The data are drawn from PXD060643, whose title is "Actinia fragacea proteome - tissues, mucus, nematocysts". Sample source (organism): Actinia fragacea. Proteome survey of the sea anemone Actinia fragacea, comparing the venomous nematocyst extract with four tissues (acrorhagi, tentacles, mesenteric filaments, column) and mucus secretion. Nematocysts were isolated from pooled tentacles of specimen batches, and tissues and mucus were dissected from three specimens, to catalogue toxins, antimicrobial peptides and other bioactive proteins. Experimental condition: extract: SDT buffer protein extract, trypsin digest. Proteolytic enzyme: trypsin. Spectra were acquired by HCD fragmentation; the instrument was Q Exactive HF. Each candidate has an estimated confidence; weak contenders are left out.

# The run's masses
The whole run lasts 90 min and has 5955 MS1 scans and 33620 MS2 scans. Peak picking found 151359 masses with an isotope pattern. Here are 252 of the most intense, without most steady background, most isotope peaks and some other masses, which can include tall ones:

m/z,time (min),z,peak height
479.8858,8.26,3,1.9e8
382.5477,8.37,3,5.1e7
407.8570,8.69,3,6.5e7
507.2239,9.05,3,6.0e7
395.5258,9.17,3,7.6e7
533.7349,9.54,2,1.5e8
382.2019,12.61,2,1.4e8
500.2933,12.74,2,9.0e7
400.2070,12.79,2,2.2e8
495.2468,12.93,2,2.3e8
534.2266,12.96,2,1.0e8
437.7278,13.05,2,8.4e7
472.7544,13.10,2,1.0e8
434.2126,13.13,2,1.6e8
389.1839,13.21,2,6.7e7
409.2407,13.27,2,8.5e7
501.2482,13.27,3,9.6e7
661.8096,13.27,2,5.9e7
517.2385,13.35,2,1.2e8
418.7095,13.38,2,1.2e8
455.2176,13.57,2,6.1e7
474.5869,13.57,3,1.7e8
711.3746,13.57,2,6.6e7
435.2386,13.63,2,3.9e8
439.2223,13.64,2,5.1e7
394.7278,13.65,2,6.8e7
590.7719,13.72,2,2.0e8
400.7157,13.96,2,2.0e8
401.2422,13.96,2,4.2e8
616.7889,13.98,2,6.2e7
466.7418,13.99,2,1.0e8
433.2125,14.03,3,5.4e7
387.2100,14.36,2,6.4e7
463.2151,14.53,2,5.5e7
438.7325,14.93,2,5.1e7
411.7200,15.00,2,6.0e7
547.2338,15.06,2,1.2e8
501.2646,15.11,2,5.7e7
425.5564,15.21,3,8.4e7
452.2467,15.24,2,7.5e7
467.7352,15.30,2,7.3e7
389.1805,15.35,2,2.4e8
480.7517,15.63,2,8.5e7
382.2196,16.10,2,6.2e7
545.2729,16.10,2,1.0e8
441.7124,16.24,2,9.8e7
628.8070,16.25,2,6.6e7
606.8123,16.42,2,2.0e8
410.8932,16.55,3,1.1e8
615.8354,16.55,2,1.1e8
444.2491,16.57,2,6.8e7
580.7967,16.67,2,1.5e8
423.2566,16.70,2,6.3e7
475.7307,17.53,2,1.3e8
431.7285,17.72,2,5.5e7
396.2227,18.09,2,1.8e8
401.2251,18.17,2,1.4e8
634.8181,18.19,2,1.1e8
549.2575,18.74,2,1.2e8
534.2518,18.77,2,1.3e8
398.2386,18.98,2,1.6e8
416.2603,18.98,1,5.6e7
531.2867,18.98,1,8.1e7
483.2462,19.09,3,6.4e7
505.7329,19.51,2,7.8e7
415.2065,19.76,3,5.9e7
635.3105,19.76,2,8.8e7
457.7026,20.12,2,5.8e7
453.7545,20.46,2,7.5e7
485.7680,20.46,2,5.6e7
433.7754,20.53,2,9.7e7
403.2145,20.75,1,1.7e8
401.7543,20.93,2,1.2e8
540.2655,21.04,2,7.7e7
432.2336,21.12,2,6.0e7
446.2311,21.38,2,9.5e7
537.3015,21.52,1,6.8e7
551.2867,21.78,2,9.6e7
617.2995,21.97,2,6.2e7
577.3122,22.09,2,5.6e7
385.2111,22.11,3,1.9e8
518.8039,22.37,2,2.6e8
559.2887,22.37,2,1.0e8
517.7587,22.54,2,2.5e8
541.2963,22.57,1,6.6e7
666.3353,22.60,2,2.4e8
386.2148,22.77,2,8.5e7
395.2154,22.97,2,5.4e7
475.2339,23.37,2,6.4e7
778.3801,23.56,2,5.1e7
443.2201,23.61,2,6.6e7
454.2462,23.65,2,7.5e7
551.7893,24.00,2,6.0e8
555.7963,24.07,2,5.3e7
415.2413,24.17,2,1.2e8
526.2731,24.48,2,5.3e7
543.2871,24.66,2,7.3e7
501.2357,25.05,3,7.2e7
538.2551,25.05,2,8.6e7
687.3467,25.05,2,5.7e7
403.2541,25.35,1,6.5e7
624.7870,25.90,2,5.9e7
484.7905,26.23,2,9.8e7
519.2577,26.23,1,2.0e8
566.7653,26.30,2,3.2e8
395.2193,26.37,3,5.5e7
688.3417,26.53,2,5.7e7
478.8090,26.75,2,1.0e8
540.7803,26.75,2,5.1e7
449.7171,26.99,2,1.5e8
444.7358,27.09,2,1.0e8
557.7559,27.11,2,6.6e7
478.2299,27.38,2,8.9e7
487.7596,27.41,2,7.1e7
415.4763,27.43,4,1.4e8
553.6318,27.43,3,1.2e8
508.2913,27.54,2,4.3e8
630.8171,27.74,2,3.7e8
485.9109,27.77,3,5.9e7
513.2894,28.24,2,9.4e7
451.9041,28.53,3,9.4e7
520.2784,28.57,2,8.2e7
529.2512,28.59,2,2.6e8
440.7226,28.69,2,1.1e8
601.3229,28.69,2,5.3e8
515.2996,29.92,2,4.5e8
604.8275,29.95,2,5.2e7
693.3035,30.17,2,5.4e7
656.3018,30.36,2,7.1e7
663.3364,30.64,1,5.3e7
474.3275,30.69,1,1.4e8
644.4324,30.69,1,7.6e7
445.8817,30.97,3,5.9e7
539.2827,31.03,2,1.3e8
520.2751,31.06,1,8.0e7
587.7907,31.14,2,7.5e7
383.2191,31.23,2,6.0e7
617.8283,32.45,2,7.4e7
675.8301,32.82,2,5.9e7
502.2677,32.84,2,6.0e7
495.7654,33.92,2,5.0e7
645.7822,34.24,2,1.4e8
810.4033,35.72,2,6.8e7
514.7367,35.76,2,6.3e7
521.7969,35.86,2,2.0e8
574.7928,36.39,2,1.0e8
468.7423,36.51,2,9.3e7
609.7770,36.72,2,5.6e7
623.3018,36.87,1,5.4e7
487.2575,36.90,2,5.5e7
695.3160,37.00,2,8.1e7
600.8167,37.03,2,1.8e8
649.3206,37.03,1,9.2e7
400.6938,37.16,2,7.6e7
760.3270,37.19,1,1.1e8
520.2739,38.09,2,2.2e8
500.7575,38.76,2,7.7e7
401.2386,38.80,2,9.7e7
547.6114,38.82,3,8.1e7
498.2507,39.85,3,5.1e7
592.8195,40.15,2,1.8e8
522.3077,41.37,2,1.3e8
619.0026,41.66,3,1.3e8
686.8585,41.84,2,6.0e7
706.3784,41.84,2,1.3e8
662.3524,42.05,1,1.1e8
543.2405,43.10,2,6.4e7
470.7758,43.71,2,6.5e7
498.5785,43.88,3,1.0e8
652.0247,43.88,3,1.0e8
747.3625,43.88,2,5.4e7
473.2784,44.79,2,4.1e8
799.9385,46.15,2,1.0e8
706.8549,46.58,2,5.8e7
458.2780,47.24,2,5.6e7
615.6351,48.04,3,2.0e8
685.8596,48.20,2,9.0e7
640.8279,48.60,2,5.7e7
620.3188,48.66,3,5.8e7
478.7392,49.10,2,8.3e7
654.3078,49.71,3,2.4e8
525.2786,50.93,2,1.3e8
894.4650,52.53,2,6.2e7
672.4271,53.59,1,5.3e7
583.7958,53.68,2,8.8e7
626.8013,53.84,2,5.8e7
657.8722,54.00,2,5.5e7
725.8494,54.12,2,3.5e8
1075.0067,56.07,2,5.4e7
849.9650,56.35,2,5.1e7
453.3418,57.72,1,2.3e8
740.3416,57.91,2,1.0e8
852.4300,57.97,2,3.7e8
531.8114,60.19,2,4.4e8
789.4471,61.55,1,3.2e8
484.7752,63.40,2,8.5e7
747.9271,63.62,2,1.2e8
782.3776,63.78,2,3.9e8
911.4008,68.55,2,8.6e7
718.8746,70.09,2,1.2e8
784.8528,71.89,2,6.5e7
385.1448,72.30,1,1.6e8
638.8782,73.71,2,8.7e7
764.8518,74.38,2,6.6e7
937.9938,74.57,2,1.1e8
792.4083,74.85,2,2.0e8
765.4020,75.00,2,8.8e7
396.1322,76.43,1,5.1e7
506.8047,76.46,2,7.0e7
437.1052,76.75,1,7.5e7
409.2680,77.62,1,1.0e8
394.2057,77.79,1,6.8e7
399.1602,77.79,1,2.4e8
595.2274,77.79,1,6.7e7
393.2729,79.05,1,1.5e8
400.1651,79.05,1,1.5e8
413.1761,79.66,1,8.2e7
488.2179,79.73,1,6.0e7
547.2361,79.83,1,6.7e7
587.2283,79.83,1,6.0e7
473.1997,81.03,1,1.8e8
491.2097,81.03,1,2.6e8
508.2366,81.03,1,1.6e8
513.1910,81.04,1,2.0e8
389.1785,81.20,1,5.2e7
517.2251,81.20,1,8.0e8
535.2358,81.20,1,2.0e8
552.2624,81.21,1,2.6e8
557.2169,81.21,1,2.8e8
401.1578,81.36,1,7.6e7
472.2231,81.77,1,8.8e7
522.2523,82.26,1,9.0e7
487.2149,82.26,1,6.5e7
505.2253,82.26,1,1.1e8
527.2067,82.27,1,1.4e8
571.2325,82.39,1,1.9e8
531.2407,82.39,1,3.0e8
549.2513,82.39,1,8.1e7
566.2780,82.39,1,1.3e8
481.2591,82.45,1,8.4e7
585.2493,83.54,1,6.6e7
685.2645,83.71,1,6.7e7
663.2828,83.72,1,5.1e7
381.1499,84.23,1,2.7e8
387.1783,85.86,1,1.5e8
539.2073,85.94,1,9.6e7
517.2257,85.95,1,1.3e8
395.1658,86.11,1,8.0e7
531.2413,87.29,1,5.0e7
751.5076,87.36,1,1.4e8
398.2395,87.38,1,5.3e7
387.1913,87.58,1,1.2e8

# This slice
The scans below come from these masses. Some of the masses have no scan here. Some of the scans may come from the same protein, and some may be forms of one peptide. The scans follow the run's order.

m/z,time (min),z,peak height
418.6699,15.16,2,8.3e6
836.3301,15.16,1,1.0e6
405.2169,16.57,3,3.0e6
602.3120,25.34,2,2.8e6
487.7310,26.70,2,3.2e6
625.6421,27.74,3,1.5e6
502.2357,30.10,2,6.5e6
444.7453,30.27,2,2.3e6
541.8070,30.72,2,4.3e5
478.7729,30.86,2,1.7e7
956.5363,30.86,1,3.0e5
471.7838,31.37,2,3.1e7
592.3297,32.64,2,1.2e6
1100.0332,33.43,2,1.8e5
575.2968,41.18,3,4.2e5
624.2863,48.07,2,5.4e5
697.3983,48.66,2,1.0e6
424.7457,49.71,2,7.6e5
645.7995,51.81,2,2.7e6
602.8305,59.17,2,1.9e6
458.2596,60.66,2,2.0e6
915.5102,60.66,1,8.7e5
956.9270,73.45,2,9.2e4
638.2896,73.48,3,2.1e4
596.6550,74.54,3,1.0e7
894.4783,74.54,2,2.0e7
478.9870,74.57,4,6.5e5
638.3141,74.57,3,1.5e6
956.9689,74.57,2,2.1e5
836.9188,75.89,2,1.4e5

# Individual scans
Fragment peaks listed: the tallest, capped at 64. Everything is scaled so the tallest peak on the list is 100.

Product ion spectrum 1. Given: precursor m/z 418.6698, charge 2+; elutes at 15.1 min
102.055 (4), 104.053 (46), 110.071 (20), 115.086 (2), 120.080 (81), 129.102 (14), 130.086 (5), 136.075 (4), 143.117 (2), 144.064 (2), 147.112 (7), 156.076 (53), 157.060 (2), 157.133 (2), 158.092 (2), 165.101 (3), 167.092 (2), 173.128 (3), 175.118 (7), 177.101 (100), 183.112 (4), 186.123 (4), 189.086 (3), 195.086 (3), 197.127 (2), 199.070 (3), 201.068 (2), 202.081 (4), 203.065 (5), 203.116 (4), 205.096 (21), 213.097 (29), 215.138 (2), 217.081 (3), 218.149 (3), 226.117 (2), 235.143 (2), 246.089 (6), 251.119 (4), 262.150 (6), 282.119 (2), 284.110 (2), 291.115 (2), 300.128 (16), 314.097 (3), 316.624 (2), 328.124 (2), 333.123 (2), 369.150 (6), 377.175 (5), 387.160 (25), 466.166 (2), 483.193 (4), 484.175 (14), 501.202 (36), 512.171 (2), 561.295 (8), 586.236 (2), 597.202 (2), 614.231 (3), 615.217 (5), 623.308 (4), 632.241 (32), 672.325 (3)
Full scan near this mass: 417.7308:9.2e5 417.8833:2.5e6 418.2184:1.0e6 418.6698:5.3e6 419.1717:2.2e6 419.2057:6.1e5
Marked peaks:
104.053  imm. M
110.071  imm. H
120.080  imm. F
156.076  y1
177.101  a2
195.086  y2-H2O
202.081  internal NS
205.096  b2
213.097  y2
246.089  internal MN
282.119  y3-H2O
300.128  y3
316.624  y6(2+)
333.123  internal MNS
369.150  y4-H2O
387.160  y4
483.193  y5-H2O
484.175  y5-NH3
501.202  y5
614.231  y6-H2O
615.217  y6-NH3
632.241  y6
Sequence: GFMNSSGH (0.99)
Protein: DELTA-actitoxin-Afr1a (B9W5G6, Actinia fragacea)

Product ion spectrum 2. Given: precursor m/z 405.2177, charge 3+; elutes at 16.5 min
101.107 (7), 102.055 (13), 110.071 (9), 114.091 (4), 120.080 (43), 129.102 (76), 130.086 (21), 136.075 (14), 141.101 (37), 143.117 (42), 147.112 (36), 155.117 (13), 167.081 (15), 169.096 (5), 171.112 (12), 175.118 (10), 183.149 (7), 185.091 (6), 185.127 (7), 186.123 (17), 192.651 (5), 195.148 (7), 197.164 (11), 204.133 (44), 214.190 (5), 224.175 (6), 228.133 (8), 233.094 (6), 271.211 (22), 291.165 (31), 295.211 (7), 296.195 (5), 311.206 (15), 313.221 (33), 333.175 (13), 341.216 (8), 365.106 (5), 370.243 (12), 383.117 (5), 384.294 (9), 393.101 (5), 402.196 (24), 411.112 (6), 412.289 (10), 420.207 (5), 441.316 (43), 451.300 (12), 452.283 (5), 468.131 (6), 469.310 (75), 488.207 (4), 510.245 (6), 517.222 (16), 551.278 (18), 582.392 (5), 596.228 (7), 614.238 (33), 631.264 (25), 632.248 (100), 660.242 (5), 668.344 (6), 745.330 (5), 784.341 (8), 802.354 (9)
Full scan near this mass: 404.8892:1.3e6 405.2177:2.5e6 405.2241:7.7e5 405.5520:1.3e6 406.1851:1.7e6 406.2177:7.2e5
Marked peaks:
101.107  a1
102.055  imm. E
129.102  y1-H2O
130.086  y1-NH3
143.117  internal AV-CO
147.112  y1
171.112  internal AV
185.127  internal IA
186.123  y2-H2O
204.133  y2
214.190  a2
224.175  b2-H2O
228.133  internal AVG
291.165  y3
295.211  b3-H2O
296.195  b3-NH3
313.221  b3
341.216  internal IAVG
384.294  a4
402.196  y4-H2O
412.289  b4
420.207  y4
441.316  a5
451.300  b5-H2O
452.283  b5-NH3
469.310  b5
517.222  y5
582.392  b6
614.238  y6-H2O
632.248  y6
745.330  y7
784.341  y8-H2O
802.354  y8
Sequence: KIAVGIDN[Ammonia-loss]ESGK (0.75)
Protein: DELTA-actitoxin-Afr1a (B9W5G6, Actinia fragacea), if the peptide is right

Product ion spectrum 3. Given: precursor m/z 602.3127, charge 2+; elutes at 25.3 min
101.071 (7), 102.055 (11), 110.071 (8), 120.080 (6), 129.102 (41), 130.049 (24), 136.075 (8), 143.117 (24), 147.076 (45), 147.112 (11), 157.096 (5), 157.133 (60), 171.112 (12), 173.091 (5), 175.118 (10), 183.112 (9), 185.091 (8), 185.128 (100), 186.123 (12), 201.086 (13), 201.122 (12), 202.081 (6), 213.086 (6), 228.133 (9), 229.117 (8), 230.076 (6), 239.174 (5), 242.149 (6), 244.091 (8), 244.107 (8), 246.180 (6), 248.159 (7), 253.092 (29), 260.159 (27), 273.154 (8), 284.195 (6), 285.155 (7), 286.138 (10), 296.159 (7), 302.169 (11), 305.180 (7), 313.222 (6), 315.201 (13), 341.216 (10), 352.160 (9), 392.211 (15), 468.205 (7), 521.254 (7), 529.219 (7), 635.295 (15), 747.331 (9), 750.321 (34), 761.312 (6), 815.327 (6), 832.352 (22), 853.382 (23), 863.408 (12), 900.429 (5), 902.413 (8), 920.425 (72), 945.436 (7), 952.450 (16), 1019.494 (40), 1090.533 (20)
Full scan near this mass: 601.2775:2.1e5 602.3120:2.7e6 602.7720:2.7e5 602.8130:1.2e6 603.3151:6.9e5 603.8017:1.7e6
Marked peaks:
102.055  y1-H2O
129.102  internal VG-CO
143.117  internal AV-CO
157.096  internal VG
157.133  a2
171.112  internal AV
185.128  b2
186.123  internal GK
201.122  internal ID-CO
202.081  internal DN-CO
228.133  internal AVG
229.117  internal ID
230.076  internal DN
244.091  internal NE
248.159  y2
273.154  internal SGK
284.195  b3
286.138  internal GID
305.180  y3
313.222  a4
341.216  b4
392.211  y4
521.254  y5
635.295  y6
750.321  y7
863.408  y8
902.413  y9-H2O
920.425  y9
1019.494  y10
1090.533  y11
Sequence: IAVGIDNESGKT (0.99)
Protein: DELTA-actitoxin-Afr1a (B9W5G6, Actinia fragacea)

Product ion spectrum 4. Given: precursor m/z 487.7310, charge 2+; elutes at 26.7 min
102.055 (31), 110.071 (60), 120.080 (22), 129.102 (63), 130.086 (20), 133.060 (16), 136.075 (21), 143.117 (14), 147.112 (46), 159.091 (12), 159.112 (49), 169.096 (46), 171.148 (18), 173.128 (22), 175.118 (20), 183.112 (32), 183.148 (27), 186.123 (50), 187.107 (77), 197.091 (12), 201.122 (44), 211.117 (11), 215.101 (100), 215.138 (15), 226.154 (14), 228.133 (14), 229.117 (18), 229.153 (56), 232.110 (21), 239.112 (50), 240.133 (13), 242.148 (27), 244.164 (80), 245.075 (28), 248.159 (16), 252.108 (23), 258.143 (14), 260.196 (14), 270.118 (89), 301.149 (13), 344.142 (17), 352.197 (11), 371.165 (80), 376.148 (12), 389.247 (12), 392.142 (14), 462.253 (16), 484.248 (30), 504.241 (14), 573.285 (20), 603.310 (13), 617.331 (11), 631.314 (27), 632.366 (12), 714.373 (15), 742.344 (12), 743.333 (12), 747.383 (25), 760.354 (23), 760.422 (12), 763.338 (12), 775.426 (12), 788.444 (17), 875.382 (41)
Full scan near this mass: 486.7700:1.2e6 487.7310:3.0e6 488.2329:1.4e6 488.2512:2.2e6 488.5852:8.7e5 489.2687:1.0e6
Marked peaks:
102.055  imm. E
110.071  imm. H
120.080  imm. F
133.060  y1
187.107  a2
197.091  b2-H2O
215.101  b2
252.108  y2-H2O
270.118  y2
344.142  b3
352.197  internal ITH
371.165  y3
392.142  internal DEF
484.248  y4
631.314  y5
742.344  y6-H2O
743.333  y6-NH3
760.354  y6
875.382  y7
Sequence: VDEFITHN (0.99)
Protein: S-(hydroxymethyl)glutathione dehydrogenase (LOC116288230, A0A6P8HDZ0, Actinia tenebrosa)

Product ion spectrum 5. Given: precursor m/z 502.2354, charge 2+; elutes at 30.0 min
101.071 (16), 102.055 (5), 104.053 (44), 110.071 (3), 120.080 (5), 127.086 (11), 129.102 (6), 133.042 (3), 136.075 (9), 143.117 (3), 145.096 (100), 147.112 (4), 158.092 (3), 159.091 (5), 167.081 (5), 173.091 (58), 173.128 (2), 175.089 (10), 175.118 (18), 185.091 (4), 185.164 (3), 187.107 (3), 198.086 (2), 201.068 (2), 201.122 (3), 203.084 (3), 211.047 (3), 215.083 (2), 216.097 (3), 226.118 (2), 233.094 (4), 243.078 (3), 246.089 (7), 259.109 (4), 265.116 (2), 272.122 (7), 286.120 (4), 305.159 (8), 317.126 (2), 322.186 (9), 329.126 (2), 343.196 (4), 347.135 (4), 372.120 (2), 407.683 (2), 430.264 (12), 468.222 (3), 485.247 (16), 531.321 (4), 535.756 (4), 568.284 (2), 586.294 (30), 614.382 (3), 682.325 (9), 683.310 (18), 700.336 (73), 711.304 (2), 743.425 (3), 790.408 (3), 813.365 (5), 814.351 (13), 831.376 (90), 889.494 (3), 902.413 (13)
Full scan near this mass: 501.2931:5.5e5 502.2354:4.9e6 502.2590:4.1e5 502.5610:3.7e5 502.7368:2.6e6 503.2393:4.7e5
Marked peaks:
104.053  imm. M
120.080  imm. F
136.075  imm. Y
145.096  a2
158.092  y1-NH3
173.091  b2
175.089  internal AM-CO
175.118  y1
198.086  internal NT-H2O
203.084  internal AM
216.097  internal NT
246.089  internal MN
265.116  internal TY
286.120  b3-H2O
305.159  y2-NH3
317.126  internal AMN
322.186  y2
329.126  internal MNT-H2O
347.135  internal MNT
407.683  y6-NH3(2+)
468.222  y3-NH3
485.247  y3
568.284  y4-H2O
586.294  y4
682.325  y5-H2O
683.310  y5-NH3
700.336  y5
813.365  y6-H2O
814.351  y6-NH3
831.376  y6
902.413  y7
Sequence: TAMNTYFR (0.99)
Protein: DELTA-actitoxin-Afr1a (B9W5G6, Actinia fragacea)

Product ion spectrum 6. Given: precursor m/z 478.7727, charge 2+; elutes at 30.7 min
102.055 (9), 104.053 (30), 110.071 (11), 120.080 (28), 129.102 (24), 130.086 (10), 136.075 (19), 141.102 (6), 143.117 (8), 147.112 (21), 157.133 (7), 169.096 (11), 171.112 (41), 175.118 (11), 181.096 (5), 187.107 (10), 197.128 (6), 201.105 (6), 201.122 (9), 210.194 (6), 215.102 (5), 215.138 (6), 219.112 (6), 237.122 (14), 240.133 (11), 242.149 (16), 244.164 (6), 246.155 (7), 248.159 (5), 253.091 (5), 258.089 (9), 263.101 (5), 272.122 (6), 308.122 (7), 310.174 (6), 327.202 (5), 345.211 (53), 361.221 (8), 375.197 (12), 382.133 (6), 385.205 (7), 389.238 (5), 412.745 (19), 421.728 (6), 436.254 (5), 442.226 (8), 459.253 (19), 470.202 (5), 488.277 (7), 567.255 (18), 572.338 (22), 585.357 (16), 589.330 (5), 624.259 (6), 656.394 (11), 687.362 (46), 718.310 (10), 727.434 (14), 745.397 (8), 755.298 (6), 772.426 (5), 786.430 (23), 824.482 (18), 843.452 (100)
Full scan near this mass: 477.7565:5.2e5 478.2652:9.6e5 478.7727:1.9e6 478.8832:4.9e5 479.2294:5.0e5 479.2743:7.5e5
Marked peaks:
129.102  y1-H2O
130.086  y1-NH3
143.117  a2
147.112  y1
171.112  b2
187.107  internal VD-CO
215.102  internal VD
248.159  y2
272.122  internal GVD
327.202  y3-H2O
345.211  y3
385.205  b4
442.226  y4-NH3
459.253  y4
572.338  y5
687.362  y6
786.430  y7
843.452  y8
Sequence: IGVDINPTK (0.99)
Protein: S-(hydroxymethyl)glutathione dehydrogenase (LOC116288230, A0A6P8HDZ0, Actinia tenebrosa)

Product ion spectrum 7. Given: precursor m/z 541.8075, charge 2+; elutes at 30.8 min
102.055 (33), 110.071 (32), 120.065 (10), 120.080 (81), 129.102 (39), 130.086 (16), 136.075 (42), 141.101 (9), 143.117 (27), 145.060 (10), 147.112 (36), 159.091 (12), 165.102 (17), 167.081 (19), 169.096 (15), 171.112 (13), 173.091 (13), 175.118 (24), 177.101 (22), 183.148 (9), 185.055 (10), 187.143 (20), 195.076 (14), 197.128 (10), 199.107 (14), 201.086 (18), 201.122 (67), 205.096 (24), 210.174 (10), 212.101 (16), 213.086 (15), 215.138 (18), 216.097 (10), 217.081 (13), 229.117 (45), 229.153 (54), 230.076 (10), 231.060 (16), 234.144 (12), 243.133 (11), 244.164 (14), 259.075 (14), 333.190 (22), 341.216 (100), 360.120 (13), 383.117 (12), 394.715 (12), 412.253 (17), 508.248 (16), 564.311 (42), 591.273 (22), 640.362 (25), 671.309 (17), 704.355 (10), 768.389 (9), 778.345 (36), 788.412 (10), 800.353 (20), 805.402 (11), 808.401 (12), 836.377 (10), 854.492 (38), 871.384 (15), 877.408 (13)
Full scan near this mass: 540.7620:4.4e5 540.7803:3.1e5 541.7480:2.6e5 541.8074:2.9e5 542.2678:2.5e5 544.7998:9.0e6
Marked peaks:
102.055  imm. E
129.102  y1-H2O
130.086  y1-NH3
147.112  y1
201.122  a2
229.117  b2
244.164  y2
341.216  y3
412.253  y4
640.362  y6
854.492  y8
Sequence: VETIEVAPPK (0.99)
Protein: S-(hydroxymethyl)glutathione dehydrogenase (LOC116288230, A0A6P8HDZ0, Actinia tenebrosa)

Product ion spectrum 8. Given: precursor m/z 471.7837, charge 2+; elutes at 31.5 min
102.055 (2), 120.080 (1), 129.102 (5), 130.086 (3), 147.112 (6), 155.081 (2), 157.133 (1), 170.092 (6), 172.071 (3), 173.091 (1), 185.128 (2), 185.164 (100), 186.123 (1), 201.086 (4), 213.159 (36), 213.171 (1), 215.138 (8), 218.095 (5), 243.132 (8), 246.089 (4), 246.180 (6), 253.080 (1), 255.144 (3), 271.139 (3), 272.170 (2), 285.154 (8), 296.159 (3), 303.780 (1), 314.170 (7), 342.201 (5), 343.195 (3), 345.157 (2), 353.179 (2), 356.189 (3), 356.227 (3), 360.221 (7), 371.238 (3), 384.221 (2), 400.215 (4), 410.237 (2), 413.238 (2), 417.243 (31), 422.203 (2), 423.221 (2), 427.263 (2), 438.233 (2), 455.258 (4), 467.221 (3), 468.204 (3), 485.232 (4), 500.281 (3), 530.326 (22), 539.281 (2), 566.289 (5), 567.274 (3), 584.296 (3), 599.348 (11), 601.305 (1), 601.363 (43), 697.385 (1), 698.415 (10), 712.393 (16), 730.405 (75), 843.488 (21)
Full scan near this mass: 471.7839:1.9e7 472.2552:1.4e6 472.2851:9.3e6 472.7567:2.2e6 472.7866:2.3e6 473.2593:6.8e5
Marked peaks:
102.055  imm. E
129.102  y1-H2O
130.086  y1-NH3
147.112  y1
157.133  internal AL-CO
172.071  internal GN
173.091  internal EA-CO
185.128  internal AL
185.164  a2
201.086  internal EA
213.159  b2
215.138  internal LE-CO
243.132  internal LE
246.180  y2
271.139  internal GNV
285.154  internal LGN
296.159  internal LEA-H2O
314.170  internal LEA
342.201  b3
343.195  y3-NH3
356.189  internal ALGN
360.221  y3
384.221  internal LGNV
400.215  y4-NH3
413.238  b4
417.243  y4
530.326  y5
601.363  y6
697.385  b7
712.393  y7-H2O
730.405  y7
843.488  y8
Sequence: VLEALGNVK (0.99)
Protein: DELTA-actitoxin-Afr1a (B9W5G6, Actinia fragacea)

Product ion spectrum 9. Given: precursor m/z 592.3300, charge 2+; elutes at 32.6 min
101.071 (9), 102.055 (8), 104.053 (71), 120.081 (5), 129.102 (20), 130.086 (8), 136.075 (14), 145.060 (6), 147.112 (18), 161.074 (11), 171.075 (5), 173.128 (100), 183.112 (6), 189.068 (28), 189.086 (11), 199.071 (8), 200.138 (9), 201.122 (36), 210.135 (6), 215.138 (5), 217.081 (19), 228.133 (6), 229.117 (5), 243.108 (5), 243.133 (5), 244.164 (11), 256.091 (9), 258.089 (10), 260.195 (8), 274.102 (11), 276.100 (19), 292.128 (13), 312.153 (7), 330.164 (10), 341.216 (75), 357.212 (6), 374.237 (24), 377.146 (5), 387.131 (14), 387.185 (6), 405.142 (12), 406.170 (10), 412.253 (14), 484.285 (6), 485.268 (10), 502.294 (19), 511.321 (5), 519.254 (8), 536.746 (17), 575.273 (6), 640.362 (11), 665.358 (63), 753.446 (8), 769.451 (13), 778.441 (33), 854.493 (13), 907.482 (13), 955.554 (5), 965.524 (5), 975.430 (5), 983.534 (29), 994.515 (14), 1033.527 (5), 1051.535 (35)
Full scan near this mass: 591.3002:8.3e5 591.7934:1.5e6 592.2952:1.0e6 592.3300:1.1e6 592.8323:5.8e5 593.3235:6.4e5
Relative to scan 7, this peptide measures about 101.05 Da heavier. The peaks in common include that scan's y1, y2, y3, y4, y6 and y8. Shifted by that mass: that scan's b2 to 330.164 (b3 here).
Marked peaks:
102.055  imm. E
129.102  y1-H2O
130.086  y1-NH3
147.112  y1
173.128  a2
183.112  b2-H2O
201.122  b2
244.164  y2
312.153  b3-H2O
330.164  b3
341.216  y3
412.253  y4
511.321  y5
640.362  y6
753.446  y7
854.493  y8
965.524  y9-H2O
983.534  y9
Sequence: TVETIEVAPPK (0.99)
Protein: S-(hydroxymethyl)glutathione dehydrogenase (LOC116288230, A0A6P8HDZ0, Actinia tenebrosa)

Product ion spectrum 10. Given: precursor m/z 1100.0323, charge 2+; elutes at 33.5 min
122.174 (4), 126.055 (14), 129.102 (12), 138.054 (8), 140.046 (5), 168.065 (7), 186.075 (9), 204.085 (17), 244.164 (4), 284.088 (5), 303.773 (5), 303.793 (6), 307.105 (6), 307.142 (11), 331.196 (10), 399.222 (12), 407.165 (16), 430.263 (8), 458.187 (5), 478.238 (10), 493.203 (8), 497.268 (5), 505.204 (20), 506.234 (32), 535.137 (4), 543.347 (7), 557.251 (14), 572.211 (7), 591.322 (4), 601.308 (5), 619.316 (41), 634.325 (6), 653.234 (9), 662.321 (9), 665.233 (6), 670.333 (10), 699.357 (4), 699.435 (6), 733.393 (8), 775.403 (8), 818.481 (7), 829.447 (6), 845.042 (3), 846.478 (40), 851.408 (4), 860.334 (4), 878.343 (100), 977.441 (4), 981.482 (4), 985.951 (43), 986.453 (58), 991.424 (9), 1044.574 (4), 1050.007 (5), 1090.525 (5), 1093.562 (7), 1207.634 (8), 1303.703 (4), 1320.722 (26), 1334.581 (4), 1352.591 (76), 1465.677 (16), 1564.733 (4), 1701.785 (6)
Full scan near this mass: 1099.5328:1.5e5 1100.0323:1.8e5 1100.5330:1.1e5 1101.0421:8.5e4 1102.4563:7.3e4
Marked peaks:
129.102  y1-H2O
307.142  y2
407.165  internal PGDH
493.203  y4
497.268  b5
506.234  internal PGDHV
572.211  internal PQC[Carbamidomethyl]GE
619.316  internal PGDHVI
634.325  b6
653.234  y5
733.393  b7
818.481  a8
829.447  b8-NH3
846.478  b8
851.408  y14(2+)
860.334  y7-H2O
878.343  y7
977.441  y17-NH3(2+)
985.951  y17(2+)
986.453  y17(2+) 13C
991.424  y8
1044.574  b10
1050.007  y18(2+)
1090.525  p-H2O(2+)
1207.634  b11
1303.703  b12-NH3
1320.722  b12
1334.581  y11-H2O
1352.591  y11
1465.677  y12
1564.733  y13
1701.785  y14
Sequence: VKPGDHVIPTYIPQC[Carbamidomethyl]GEC[Carbamidomethyl]K isolated at M+1 (0.99)
Protein: S-(hydroxymethyl)glutathione dehydrogenase (LOC116288230, A0A6P8HDZ0, Actinia tenebrosa)

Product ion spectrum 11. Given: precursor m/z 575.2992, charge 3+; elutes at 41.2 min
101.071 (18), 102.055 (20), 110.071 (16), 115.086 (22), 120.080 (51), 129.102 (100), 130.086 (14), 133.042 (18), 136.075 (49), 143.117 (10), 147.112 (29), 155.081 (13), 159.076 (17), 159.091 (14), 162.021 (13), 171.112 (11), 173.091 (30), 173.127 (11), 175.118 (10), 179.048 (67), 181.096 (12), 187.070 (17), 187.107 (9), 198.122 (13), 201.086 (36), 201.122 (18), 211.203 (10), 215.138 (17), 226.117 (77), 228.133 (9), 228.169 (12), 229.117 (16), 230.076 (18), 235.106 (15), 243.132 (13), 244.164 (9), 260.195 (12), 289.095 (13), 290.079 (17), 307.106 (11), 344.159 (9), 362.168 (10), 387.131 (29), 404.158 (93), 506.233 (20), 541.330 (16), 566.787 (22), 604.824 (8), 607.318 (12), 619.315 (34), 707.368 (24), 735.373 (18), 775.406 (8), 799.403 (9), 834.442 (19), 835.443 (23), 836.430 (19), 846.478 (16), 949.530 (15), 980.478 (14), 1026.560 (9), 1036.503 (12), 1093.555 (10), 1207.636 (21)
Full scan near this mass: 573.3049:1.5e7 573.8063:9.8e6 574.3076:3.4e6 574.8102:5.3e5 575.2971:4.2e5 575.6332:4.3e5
Marked peaks:
101.071  imm. Q
110.071  imm. H
133.042  imm. C(cam)
136.075  imm. Y
179.048  y1
228.169  b2
289.095  y2-H2O
290.079  y2-NH3
307.106  y2
344.159  internal PTY-H2O
362.168  internal PTY
387.131  y3-NH3
404.158  y3
506.233  internal PGDHV
619.315  internal PGDHVI
846.478  b8
1026.560  b10-H2O
1207.636  b11
Sequence: VKPGDHVIPTYIPQC[Carbamidomethyl] (0.90)
Protein: S-(hydroxymethyl)glutathione dehydrogenase (LOC116288230, A0A6P8HDZ0, Actinia tenebrosa)

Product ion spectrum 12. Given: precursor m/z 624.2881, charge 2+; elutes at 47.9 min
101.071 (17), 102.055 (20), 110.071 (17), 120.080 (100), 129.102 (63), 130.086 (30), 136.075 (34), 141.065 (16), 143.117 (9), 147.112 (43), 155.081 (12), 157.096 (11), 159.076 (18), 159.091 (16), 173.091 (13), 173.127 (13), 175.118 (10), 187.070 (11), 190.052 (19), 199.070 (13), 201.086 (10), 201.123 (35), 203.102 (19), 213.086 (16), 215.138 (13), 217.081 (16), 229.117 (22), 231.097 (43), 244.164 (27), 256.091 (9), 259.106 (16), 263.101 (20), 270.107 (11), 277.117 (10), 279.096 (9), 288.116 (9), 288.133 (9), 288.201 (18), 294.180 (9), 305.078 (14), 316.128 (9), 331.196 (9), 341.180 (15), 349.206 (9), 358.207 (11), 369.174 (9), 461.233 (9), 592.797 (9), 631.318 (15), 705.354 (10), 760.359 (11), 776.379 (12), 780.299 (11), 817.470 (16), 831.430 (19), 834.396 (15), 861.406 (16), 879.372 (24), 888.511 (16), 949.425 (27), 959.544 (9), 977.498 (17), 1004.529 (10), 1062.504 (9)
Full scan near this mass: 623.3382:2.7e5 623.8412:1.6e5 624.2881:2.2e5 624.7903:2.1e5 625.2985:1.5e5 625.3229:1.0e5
Marked peaks:
101.071  imm. Q
102.055  imm. E
120.080  imm. F
129.102  y1-H2O
130.086  y1-NH3
147.112  y1
244.164  y2
259.106  b2
288.133  a3
316.128  b3
341.180  y3-NH3
358.207  y3
631.318  y5
760.359  y6
861.406  y7
Sequence: [Gln->pyro-Glu]-QFGATEC[Carbamidomethyl]LNPK (0.99)
Protein: S-(hydroxymethyl)glutathione dehydrogenase (LOC116288230, A0A6P8HDZ0, Actinia tenebrosa)

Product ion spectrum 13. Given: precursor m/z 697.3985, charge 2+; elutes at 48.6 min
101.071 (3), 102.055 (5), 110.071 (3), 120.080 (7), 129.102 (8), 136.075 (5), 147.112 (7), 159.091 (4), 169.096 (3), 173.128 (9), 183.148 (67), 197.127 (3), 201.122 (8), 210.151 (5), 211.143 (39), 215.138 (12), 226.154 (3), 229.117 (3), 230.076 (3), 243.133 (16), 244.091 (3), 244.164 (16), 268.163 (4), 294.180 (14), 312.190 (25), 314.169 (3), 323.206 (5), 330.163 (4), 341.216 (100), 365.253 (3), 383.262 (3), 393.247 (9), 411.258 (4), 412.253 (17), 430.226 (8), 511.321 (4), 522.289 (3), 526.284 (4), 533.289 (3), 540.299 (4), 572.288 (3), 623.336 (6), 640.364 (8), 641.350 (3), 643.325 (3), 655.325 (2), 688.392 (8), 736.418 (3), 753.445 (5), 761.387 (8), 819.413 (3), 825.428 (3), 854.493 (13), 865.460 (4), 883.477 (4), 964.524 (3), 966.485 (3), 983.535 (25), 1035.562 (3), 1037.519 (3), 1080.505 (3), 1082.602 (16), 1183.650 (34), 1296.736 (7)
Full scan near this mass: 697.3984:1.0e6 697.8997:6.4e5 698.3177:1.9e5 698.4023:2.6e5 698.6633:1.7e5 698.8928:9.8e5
Relative to scan 9, this peptide measures about 210.14 Da heavier. The peaks in common include that scan's y2, y3, y4, y5, y6, y7, y8 and y9. Shifted by that mass: scan 9's b2 to 411.258 (b4 here), b3 to 540.299 (b5 here).
Marked peaks:
102.055  imm. E
129.102  y1-H2O
147.112  y1
169.096  internal AP
173.128  internal TV-CO
183.148  a2
197.127  internal LT-H2O
201.122  internal TV
211.143  b2
215.138  internal LT
226.154  y2-H2O
229.117  internal VE
243.133  internal IE
244.164  y2
268.163  internal VAP
294.180  b3-H2O
312.190  b3
323.206  y3-H2O
330.163  internal TVE
341.216  y3
383.262  a4
393.247  b4-H2O
411.258  b4
412.253  y4
511.321  y5
522.289  b5-H2O
533.289  y10-NH3(2+)
540.299  b5
623.336  b6-H2O
640.364  y6
641.350  b6
688.392  p-H2O(2+)
736.418  b7-H2O
753.445  y7
854.493  y8
865.460  b8-H2O
883.477  b8
964.524  b9-H2O
983.535  y9
1035.562  b10-H2O
1082.602  y10
1183.650  y11
1296.736  y12
Sequence: PLTVETIEVAPPK (0.99)
Protein: S-(hydroxymethyl)glutathione dehydrogenase (LOC116288230, A0A6P8HDZ0, Actinia tenebrosa)

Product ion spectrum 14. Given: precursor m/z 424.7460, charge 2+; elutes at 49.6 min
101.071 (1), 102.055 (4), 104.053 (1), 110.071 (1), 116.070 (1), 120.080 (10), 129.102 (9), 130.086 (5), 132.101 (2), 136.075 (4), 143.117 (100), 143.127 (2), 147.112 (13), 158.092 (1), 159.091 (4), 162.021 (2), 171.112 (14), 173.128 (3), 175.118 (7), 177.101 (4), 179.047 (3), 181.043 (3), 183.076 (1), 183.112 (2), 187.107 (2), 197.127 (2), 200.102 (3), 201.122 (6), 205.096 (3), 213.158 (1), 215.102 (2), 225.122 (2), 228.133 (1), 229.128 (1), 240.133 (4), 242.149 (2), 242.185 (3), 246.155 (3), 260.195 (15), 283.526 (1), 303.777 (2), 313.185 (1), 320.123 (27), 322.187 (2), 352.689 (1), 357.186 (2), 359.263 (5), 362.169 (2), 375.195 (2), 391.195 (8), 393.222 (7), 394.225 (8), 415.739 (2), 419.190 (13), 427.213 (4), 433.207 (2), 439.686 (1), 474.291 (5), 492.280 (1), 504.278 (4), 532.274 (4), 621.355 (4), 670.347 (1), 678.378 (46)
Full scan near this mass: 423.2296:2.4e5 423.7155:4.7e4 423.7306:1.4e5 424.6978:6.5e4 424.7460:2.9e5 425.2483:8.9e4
Marked peaks:
120.080  imm. F
129.102  y1-H2O
130.086  y1-NH3
143.117  a2
147.112  y1
171.112  b2
177.101  internal GF-CO
187.107  internal DV-CO
205.096  internal GF
213.158  internal VL
215.102  internal DV
228.133  b3
242.185  y2-H2O
260.195  y2
320.123  internal GFD
357.186  b4-H2O
359.263  y3
362.169  internal FDV
415.739  p-H2O(2+)
419.190  internal GFDV
433.207  internal LGFD
474.291  y4
621.355  y5
678.378  y6
Sequence: GLGFDVLK (0.99)
Protein: DELTA-actitoxin-Afr1a (B9W5G6, Actinia fragacea)

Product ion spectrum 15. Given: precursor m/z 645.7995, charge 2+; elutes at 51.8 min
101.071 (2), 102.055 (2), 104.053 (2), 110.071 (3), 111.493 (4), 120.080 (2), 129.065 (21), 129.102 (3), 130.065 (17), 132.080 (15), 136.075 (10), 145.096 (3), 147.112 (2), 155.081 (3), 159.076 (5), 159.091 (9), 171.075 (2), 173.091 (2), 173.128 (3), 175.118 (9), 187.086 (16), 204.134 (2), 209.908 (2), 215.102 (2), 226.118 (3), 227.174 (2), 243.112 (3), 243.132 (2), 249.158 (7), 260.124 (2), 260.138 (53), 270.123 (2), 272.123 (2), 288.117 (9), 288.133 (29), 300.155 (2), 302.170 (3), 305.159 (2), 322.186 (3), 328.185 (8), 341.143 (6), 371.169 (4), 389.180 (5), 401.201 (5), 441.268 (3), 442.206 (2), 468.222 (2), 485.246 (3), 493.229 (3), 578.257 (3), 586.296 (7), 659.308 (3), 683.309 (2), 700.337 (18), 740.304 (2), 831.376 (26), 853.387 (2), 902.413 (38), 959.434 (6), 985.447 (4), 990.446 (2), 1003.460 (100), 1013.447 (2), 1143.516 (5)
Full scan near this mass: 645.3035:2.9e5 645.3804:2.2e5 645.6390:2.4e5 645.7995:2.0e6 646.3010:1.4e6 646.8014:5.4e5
Compared with scan 5, the neutral mass is about 287.13 Da heavier. The peaks in common include scan 5's y1, y2, y3, y4, y5, y6 and y7.
Marked peaks:
104.053  imm. M
120.080  imm. F
136.075  imm. Y
145.096  internal TA-CO
155.081  internal TA-H2O
159.091  imm. W
173.091  internal TA
175.118  y1
260.138  a2
270.123  b2-H2O
288.133  b2
305.159  y2-NH3
322.186  y2
371.169  b3-H2O
389.180  b3
442.206  b4-H2O
468.222  y3-NH3
485.246  y3
493.229  y8-H2O(2+)
586.296  y4
683.309  y5-NH3
700.337  y5
831.376  y6
902.413  y7
985.447  y8-H2O
1003.460  y8
Sequence: TWTAMNTYFR (0.99)
Protein: DELTA-actitoxin-Afr1a (B9W5G6, Actinia fragacea)

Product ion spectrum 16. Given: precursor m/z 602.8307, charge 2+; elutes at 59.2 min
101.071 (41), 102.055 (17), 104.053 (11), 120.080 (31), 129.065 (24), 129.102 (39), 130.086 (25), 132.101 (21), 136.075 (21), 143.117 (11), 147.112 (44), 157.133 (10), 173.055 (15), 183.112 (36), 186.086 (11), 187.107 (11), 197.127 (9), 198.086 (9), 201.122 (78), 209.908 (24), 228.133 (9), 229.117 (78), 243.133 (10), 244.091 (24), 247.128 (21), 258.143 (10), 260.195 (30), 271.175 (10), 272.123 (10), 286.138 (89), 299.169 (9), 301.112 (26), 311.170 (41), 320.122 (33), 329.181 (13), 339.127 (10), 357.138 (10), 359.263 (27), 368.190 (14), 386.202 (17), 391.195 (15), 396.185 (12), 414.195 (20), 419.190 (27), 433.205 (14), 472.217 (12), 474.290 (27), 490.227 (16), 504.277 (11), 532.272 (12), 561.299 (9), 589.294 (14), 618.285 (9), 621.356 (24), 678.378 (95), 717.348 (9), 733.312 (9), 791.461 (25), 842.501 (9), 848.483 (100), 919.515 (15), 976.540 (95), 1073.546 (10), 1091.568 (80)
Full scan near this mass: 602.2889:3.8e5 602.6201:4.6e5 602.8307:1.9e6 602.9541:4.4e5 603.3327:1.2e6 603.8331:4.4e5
Relative to scan 14, the neutral mass is about 356.17 Da heavier. The peaks in common include that scan's y1, y2, y3, y4, y5 and y6.
Marked peaks:
101.071  internal GA-CO
120.080  imm. F
129.065  internal GA
129.102  y1-H2O
130.086  y1-NH3
147.112  y1
173.055  internal DG
186.086  internal GAG
201.122  a2
228.133  internal GLG
229.117  b2
244.091  internal DGA
258.143  a3
260.195  y2
286.138  b3
299.169  internal GAGL
301.112  internal DGAG
320.122  internal GFD
359.263  y3
386.202  a5
396.185  b5-H2O
414.195  b5
419.190  internal GFDV
433.205  internal LGFD
474.290  y4
621.356  y5
678.378  y6
791.461  y7
848.483  y8
919.515  y9
976.540  y10
1073.546  y11-H2O
1091.568  y11
Sequence: IDGAGLGFDVLK (0.99)
Protein: DELTA-actitoxin-Afr1a (B9W5G6, Actinia fragacea)

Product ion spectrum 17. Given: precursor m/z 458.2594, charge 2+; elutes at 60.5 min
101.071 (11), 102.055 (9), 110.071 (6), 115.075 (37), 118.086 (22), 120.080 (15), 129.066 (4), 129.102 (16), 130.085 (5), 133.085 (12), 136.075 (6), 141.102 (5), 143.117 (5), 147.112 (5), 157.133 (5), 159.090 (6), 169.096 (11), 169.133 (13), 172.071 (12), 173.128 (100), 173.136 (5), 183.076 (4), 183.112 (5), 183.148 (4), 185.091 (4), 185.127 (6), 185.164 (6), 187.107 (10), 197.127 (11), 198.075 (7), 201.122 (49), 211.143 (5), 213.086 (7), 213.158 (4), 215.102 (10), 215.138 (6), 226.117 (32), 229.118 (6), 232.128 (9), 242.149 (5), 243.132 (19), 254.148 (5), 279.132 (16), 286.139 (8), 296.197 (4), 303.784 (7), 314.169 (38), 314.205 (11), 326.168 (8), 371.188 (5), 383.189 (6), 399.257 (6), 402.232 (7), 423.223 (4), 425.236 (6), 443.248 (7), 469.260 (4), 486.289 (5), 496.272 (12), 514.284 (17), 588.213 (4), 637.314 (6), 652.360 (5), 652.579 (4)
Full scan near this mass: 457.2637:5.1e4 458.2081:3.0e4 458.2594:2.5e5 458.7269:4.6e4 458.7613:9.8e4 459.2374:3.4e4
Marked peaks:
102.055  imm. E
118.086  y1
173.128  a2
183.112  b2-H2O
201.122  b2
215.102  y2-NH3
232.128  y2
242.149  internal ALG
296.197  b3-H2O
314.169  internal LEA
314.205  b3
371.188  internal EALG
402.232  y4
425.236  b4-H2O
443.248  b4
486.289  a5
496.272  b5-H2O
514.284  b5
Sequence: TVLEALGNV (0.99)
Protein: DELTA-actitoxin-Afr1a (B9W5G6, Actinia fragacea)

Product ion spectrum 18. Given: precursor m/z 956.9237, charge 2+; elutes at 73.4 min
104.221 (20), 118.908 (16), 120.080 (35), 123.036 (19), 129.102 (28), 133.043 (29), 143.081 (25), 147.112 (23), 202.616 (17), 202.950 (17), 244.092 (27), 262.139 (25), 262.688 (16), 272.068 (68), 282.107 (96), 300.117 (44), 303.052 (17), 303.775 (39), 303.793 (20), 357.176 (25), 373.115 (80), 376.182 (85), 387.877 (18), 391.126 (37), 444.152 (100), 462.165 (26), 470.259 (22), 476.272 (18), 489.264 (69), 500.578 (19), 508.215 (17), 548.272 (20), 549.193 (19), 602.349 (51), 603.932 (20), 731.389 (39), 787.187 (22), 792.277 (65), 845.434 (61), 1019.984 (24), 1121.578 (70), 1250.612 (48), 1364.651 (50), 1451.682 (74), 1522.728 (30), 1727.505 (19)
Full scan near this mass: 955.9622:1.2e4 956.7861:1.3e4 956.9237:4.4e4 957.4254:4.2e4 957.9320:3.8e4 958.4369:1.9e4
Marked peaks:
129.102  y1-H2O
133.043  imm. C(cam)
147.112  y1
244.092  internal NE
262.139  y2
272.068  b2-H2O
357.176  internal LNE
373.115  b3-H2O
376.182  y3
391.126  b3
444.152  b4-H2O
462.165  b4
470.259  internal LNEL
489.264  y4
549.193  b5
602.349  y5
731.389  y6
792.277  b7
845.434  y7
1121.578  y9
1250.612  y10
1364.651  y11
1451.682  y12
1522.728  y13
Sequence: [Acetyl]-SC[Carbamidomethyl]TASNEYLNELLNDK (0.90)
Protein: Protein quaking-like isoform X1 (LOC116290262, A0A6P8H9I7, Actinia tenebrosa)

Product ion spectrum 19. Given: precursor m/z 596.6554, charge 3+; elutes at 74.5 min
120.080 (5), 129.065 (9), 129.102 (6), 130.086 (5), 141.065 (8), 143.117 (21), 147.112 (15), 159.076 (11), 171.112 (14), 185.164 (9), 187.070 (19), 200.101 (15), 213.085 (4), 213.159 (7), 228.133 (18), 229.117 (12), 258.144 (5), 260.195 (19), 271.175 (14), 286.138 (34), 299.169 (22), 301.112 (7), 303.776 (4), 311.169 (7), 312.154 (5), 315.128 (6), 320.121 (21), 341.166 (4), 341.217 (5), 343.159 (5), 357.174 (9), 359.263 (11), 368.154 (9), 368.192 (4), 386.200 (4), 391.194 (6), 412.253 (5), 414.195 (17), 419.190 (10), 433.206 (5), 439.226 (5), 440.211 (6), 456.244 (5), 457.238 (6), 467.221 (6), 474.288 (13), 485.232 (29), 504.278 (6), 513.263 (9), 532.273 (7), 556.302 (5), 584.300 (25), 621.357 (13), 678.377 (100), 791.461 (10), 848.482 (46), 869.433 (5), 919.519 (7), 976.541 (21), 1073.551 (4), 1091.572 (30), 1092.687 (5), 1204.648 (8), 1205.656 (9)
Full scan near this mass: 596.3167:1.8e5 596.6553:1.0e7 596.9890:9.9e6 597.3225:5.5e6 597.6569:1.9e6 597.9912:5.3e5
Compared with scan 16, this peptide measures about 583.30 Da heavier. Shared peaks include that scan's y4, y5, y6, y7, y8, y9, y10 and y11. Moved by the same mass: that scan's b3 to 869.433 (b10 here).
Marked peaks:
120.080  imm. F
129.065  internal AG
129.102  y1-H2O
130.086  y1-NH3
143.117  internal VA-CO
147.112  y1
159.076  a2
171.112  internal VA
185.164  internal VI-CO
187.070  b2
200.101  internal AGA
213.159  internal VI
228.133  internal VAG
229.117  internal ID
258.144  a3
260.195  y2
286.138  b3
299.169  internal VAGA
301.112  internal DGAG
320.121  internal GFD
341.217  internal GAVI
343.159  internal DVAG
357.174  b4
359.263  y3
386.200  a5
414.195  b5
419.190  internal GFDV
433.206  internal LGFD
457.238  a6
467.221  b6-H2O
474.288  y4
485.232  b6
556.302  a7
584.300  b7
621.357  y5
678.377  y6
791.461  y7
848.482  y8
869.433  b10
919.519  y9
976.541  y10
1073.551  y11-H2O
1091.572  y11
1204.648  y12
1205.656  y12 13C
Sequence: ADVAGAVIDGAGLGFDVLK (0.99)
Protein: DELTA-actitoxin-Afr1a (B9W5G6, Actinia fragacea)

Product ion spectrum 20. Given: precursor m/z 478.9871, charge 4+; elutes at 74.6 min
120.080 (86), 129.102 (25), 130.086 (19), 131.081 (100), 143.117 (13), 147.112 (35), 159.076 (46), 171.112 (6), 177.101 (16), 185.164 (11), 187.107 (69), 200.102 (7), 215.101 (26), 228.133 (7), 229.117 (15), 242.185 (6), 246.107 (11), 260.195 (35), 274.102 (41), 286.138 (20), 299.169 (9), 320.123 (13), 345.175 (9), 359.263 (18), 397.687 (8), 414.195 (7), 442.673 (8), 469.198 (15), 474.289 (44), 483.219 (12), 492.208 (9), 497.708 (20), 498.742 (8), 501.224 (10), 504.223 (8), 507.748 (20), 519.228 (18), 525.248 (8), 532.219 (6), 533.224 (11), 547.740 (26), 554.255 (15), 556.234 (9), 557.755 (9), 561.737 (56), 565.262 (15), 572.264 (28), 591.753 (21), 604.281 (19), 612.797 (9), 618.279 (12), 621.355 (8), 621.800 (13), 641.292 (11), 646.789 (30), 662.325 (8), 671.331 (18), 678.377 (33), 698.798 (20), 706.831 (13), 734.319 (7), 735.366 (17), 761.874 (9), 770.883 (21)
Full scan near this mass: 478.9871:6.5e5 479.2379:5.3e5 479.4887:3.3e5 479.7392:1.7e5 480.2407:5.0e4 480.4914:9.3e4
Against scan 19, this peptide measures about 124.97 Da heavier. The two peak together, so the shorter may have broken off the longer in the ion source. The peaks in common include that scan's y1, y2, y3, y4, y5 and y6.
Marked peaks:
120.080  imm. F
129.102  y1-H2O
130.086  y1-NH3
131.081  a2
143.117  internal VA-CO
147.112  y1
159.076  b2
171.112  internal VA
187.107  internal DV-CO
200.102  internal AGA
215.101  internal DV
228.133  internal VAG
242.185  y2-H2O
246.107  a3
260.195  y2
274.102  b3
286.138  internal ADV
299.169  internal VAGA
320.123  internal GFD
359.263  y3
474.289  y4
483.219  b6-H2O
501.224  b6
554.255  b7-H2O
565.262  y11(2+)
572.264  b7
612.797  y12-H2O(2+)
621.355  y5
621.800  y12(2+)
662.325  y13-H2O(2+)
671.331  b8
678.377  y6
735.366  y15(2+)
761.874  y16-H2O(2+)
770.883  y16(2+)
Sequence: SADVAGAVIDGAGLGFDVLK + a calcium ion in place of two protons (+37.947 Da) (site open) (0.90)
Protein: DELTA-actitoxin-Afr1a (B9W5G6, Actinia fragacea)

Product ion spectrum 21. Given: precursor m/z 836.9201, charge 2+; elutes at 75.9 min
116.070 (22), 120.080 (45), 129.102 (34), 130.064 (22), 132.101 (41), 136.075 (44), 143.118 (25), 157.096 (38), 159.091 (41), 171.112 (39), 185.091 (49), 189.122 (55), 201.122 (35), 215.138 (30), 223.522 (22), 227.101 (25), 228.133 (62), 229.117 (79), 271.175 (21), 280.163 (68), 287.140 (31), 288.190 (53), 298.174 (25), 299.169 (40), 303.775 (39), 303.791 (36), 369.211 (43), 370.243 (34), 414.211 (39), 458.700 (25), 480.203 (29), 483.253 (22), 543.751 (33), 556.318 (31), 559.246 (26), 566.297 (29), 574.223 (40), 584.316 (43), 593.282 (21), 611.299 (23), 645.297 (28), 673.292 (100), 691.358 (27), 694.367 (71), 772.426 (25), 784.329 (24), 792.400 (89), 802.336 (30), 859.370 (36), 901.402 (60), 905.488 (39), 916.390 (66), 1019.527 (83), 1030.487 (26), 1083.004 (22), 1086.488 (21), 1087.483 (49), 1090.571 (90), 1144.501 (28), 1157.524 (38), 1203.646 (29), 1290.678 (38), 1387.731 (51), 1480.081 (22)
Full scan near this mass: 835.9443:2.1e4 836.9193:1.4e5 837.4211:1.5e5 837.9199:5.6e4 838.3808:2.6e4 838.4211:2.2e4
Marked peaks:
132.101  y1
159.091  imm. W
171.112  y2-H2O
189.122  y2
201.122  a2
228.133  internal GLG
229.117  b2
288.190  y3
298.174  a3
299.169  internal GLGA
414.211  internal AVWG
574.223  internal PGSTC[Carbamidomethyl]A
772.426  y8
784.329  b8-H2O
802.336  b8
901.402  b9
1087.483  b10
1144.501  b11
Sequence: VEPGSTC[Carbamidomethyl]AVWGLGAVGL (0.99)
Protein: S-(hydroxymethyl)glutathione dehydrogenase (LOC116288230, A0A6P8HDZ0, Actinia tenebrosa)

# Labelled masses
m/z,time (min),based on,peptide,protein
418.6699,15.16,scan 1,GFMNSSGH,DELTA-actitoxin-Afr1a (B9W5G6)
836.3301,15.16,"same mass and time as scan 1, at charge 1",GFMNSSGH,DELTA-actitoxin-Afr1a (B9W5G6)
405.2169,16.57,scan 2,KIAVGIDN[Ammonia-loss]ESGK (uncertain),"DELTA-actitoxin-Afr1a (B9W5G6), if the peptide is right"
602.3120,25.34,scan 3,IAVGIDNESGKT,DELTA-actitoxin-Afr1a (B9W5G6)
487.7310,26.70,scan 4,VDEFITHN,S-(hydroxymethyl)glutathione dehydrogenase (A0A6P8HDZ0)
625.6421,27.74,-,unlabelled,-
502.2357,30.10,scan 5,TAMNTYFR,DELTA-actitoxin-Afr1a (B9W5G6)
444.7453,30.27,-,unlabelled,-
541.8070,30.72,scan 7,VETIEVAPPK,S-(hydroxymethyl)glutathione dehydrogenase (A0A6P8HDZ0)
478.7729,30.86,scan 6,IGVDINPTK,S-(hydroxymethyl)glutathione dehydrogenase (A0A6P8HDZ0)
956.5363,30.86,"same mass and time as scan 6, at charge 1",IGVDINPTK,S-(hydroxymethyl)glutathione dehydrogenase (A0A6P8HDZ0)
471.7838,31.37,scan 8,VLEALGNVK,DELTA-actitoxin-Afr1a (B9W5G6)
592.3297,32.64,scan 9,TVETIEVAPPK,S-(hydroxymethyl)glutathione dehydrogenase (A0A6P8HDZ0)
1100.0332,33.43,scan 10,VKPGDHVIPTYIPQC[Carbamidomethyl]GEC[Carbamidomethyl]K isolated at M+1,S-(hydroxymethyl)glutathione dehydrogenase (A0A6P8HDZ0)
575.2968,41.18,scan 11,VKPGDHVIPTYIPQC[Carbamidomethyl],S-(hydroxymethyl)glutathione dehydrogenase (A0A6P8HDZ0)
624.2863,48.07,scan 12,[Gln->pyro-Glu]-QFGATEC[Carbamidomethyl]LNPK,S-(hydroxymethyl)glutathione dehydrogenase (A0A6P8HDZ0)
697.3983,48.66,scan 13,PLTVETIEVAPPK,S-(hydroxymethyl)glutathione dehydrogenase (A0A6P8HDZ0)
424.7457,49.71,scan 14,GLGFDVLK,DELTA-actitoxin-Afr1a (B9W5G6)
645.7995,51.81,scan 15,TWTAMNTYFR,DELTA-actitoxin-Afr1a (B9W5G6)
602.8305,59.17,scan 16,IDGAGLGFDVLK,DELTA-actitoxin-Afr1a (B9W5G6)
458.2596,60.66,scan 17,TVLEALGNV,DELTA-actitoxin-Afr1a (B9W5G6)
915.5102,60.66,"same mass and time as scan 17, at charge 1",TVLEALGNV,DELTA-actitoxin-Afr1a (B9W5G6)
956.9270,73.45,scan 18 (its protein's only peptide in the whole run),[Acetyl]-SC[Carbamidomethyl]TASNEYLNELLNDK,Protein quaking-like isoform X1 (A0A6P8H9I7) (rests on one peptide)
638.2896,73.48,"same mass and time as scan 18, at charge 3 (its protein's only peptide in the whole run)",[Acetyl]-SC[Carbamidomethyl]TASNEYLNELLNDK,Protein quaking-like isoform X1 (A0A6P8H9I7) (rests on one peptide)
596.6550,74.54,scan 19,ADVAGAVIDGAGLGFDVLK,DELTA-actitoxin-Afr1a (B9W5G6)
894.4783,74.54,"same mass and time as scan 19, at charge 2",ADVAGAVIDGAGLGFDVLK,DELTA-actitoxin-Afr1a (B9W5G6)
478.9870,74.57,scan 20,SADVAGAVIDGAGLGFDVLK with a calcium ion in place of two protons (+37.947 Da) (unlocalised),DELTA-actitoxin-Afr1a (B9W5G6)
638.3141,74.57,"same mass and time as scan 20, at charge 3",SADVAGAVIDGAGLGFDVLK with a calcium ion in place of two protons (+37.947 Da); the site is not settled,DELTA-actitoxin-Afr1a (B9W5G6)
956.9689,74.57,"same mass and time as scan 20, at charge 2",SADVAGAVIDGAGLGFDVLK with a calcium ion in place of two protons (+37.947 Da); the site is not settled,DELTA-actitoxin-Afr1a (B9W5G6)
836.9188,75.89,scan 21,VEPGSTC[Carbamidomethyl]AVWGLGAVGL,S-(hydroxymethyl)glutathione dehydrogenase (A0A6P8HDZ0)

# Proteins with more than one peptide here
- Scans 1, 3, 5, 8, 14, 15, 16, 17, 19 and 20: 10 peptides of DELTA-actitoxin-Afr1a (B9W5G6, Actinia fragacea). These scans cover residues 1-30, 33-53 and 162-169 of its 179 residues. Scan 2 may belong here too.
- Scans 4, 6, 7, 9, 10, 11, 12, 13 and 21: 9 peptides of S-(hydroxymethyl)glutathione dehydrogenase (LOC116288230, A0A6P8HDZ0, Actinia tenebrosa). These scans cover residues 22-34, 86-104, 192-208, 223-231, 237-247 and 345-352 of its 377 residues.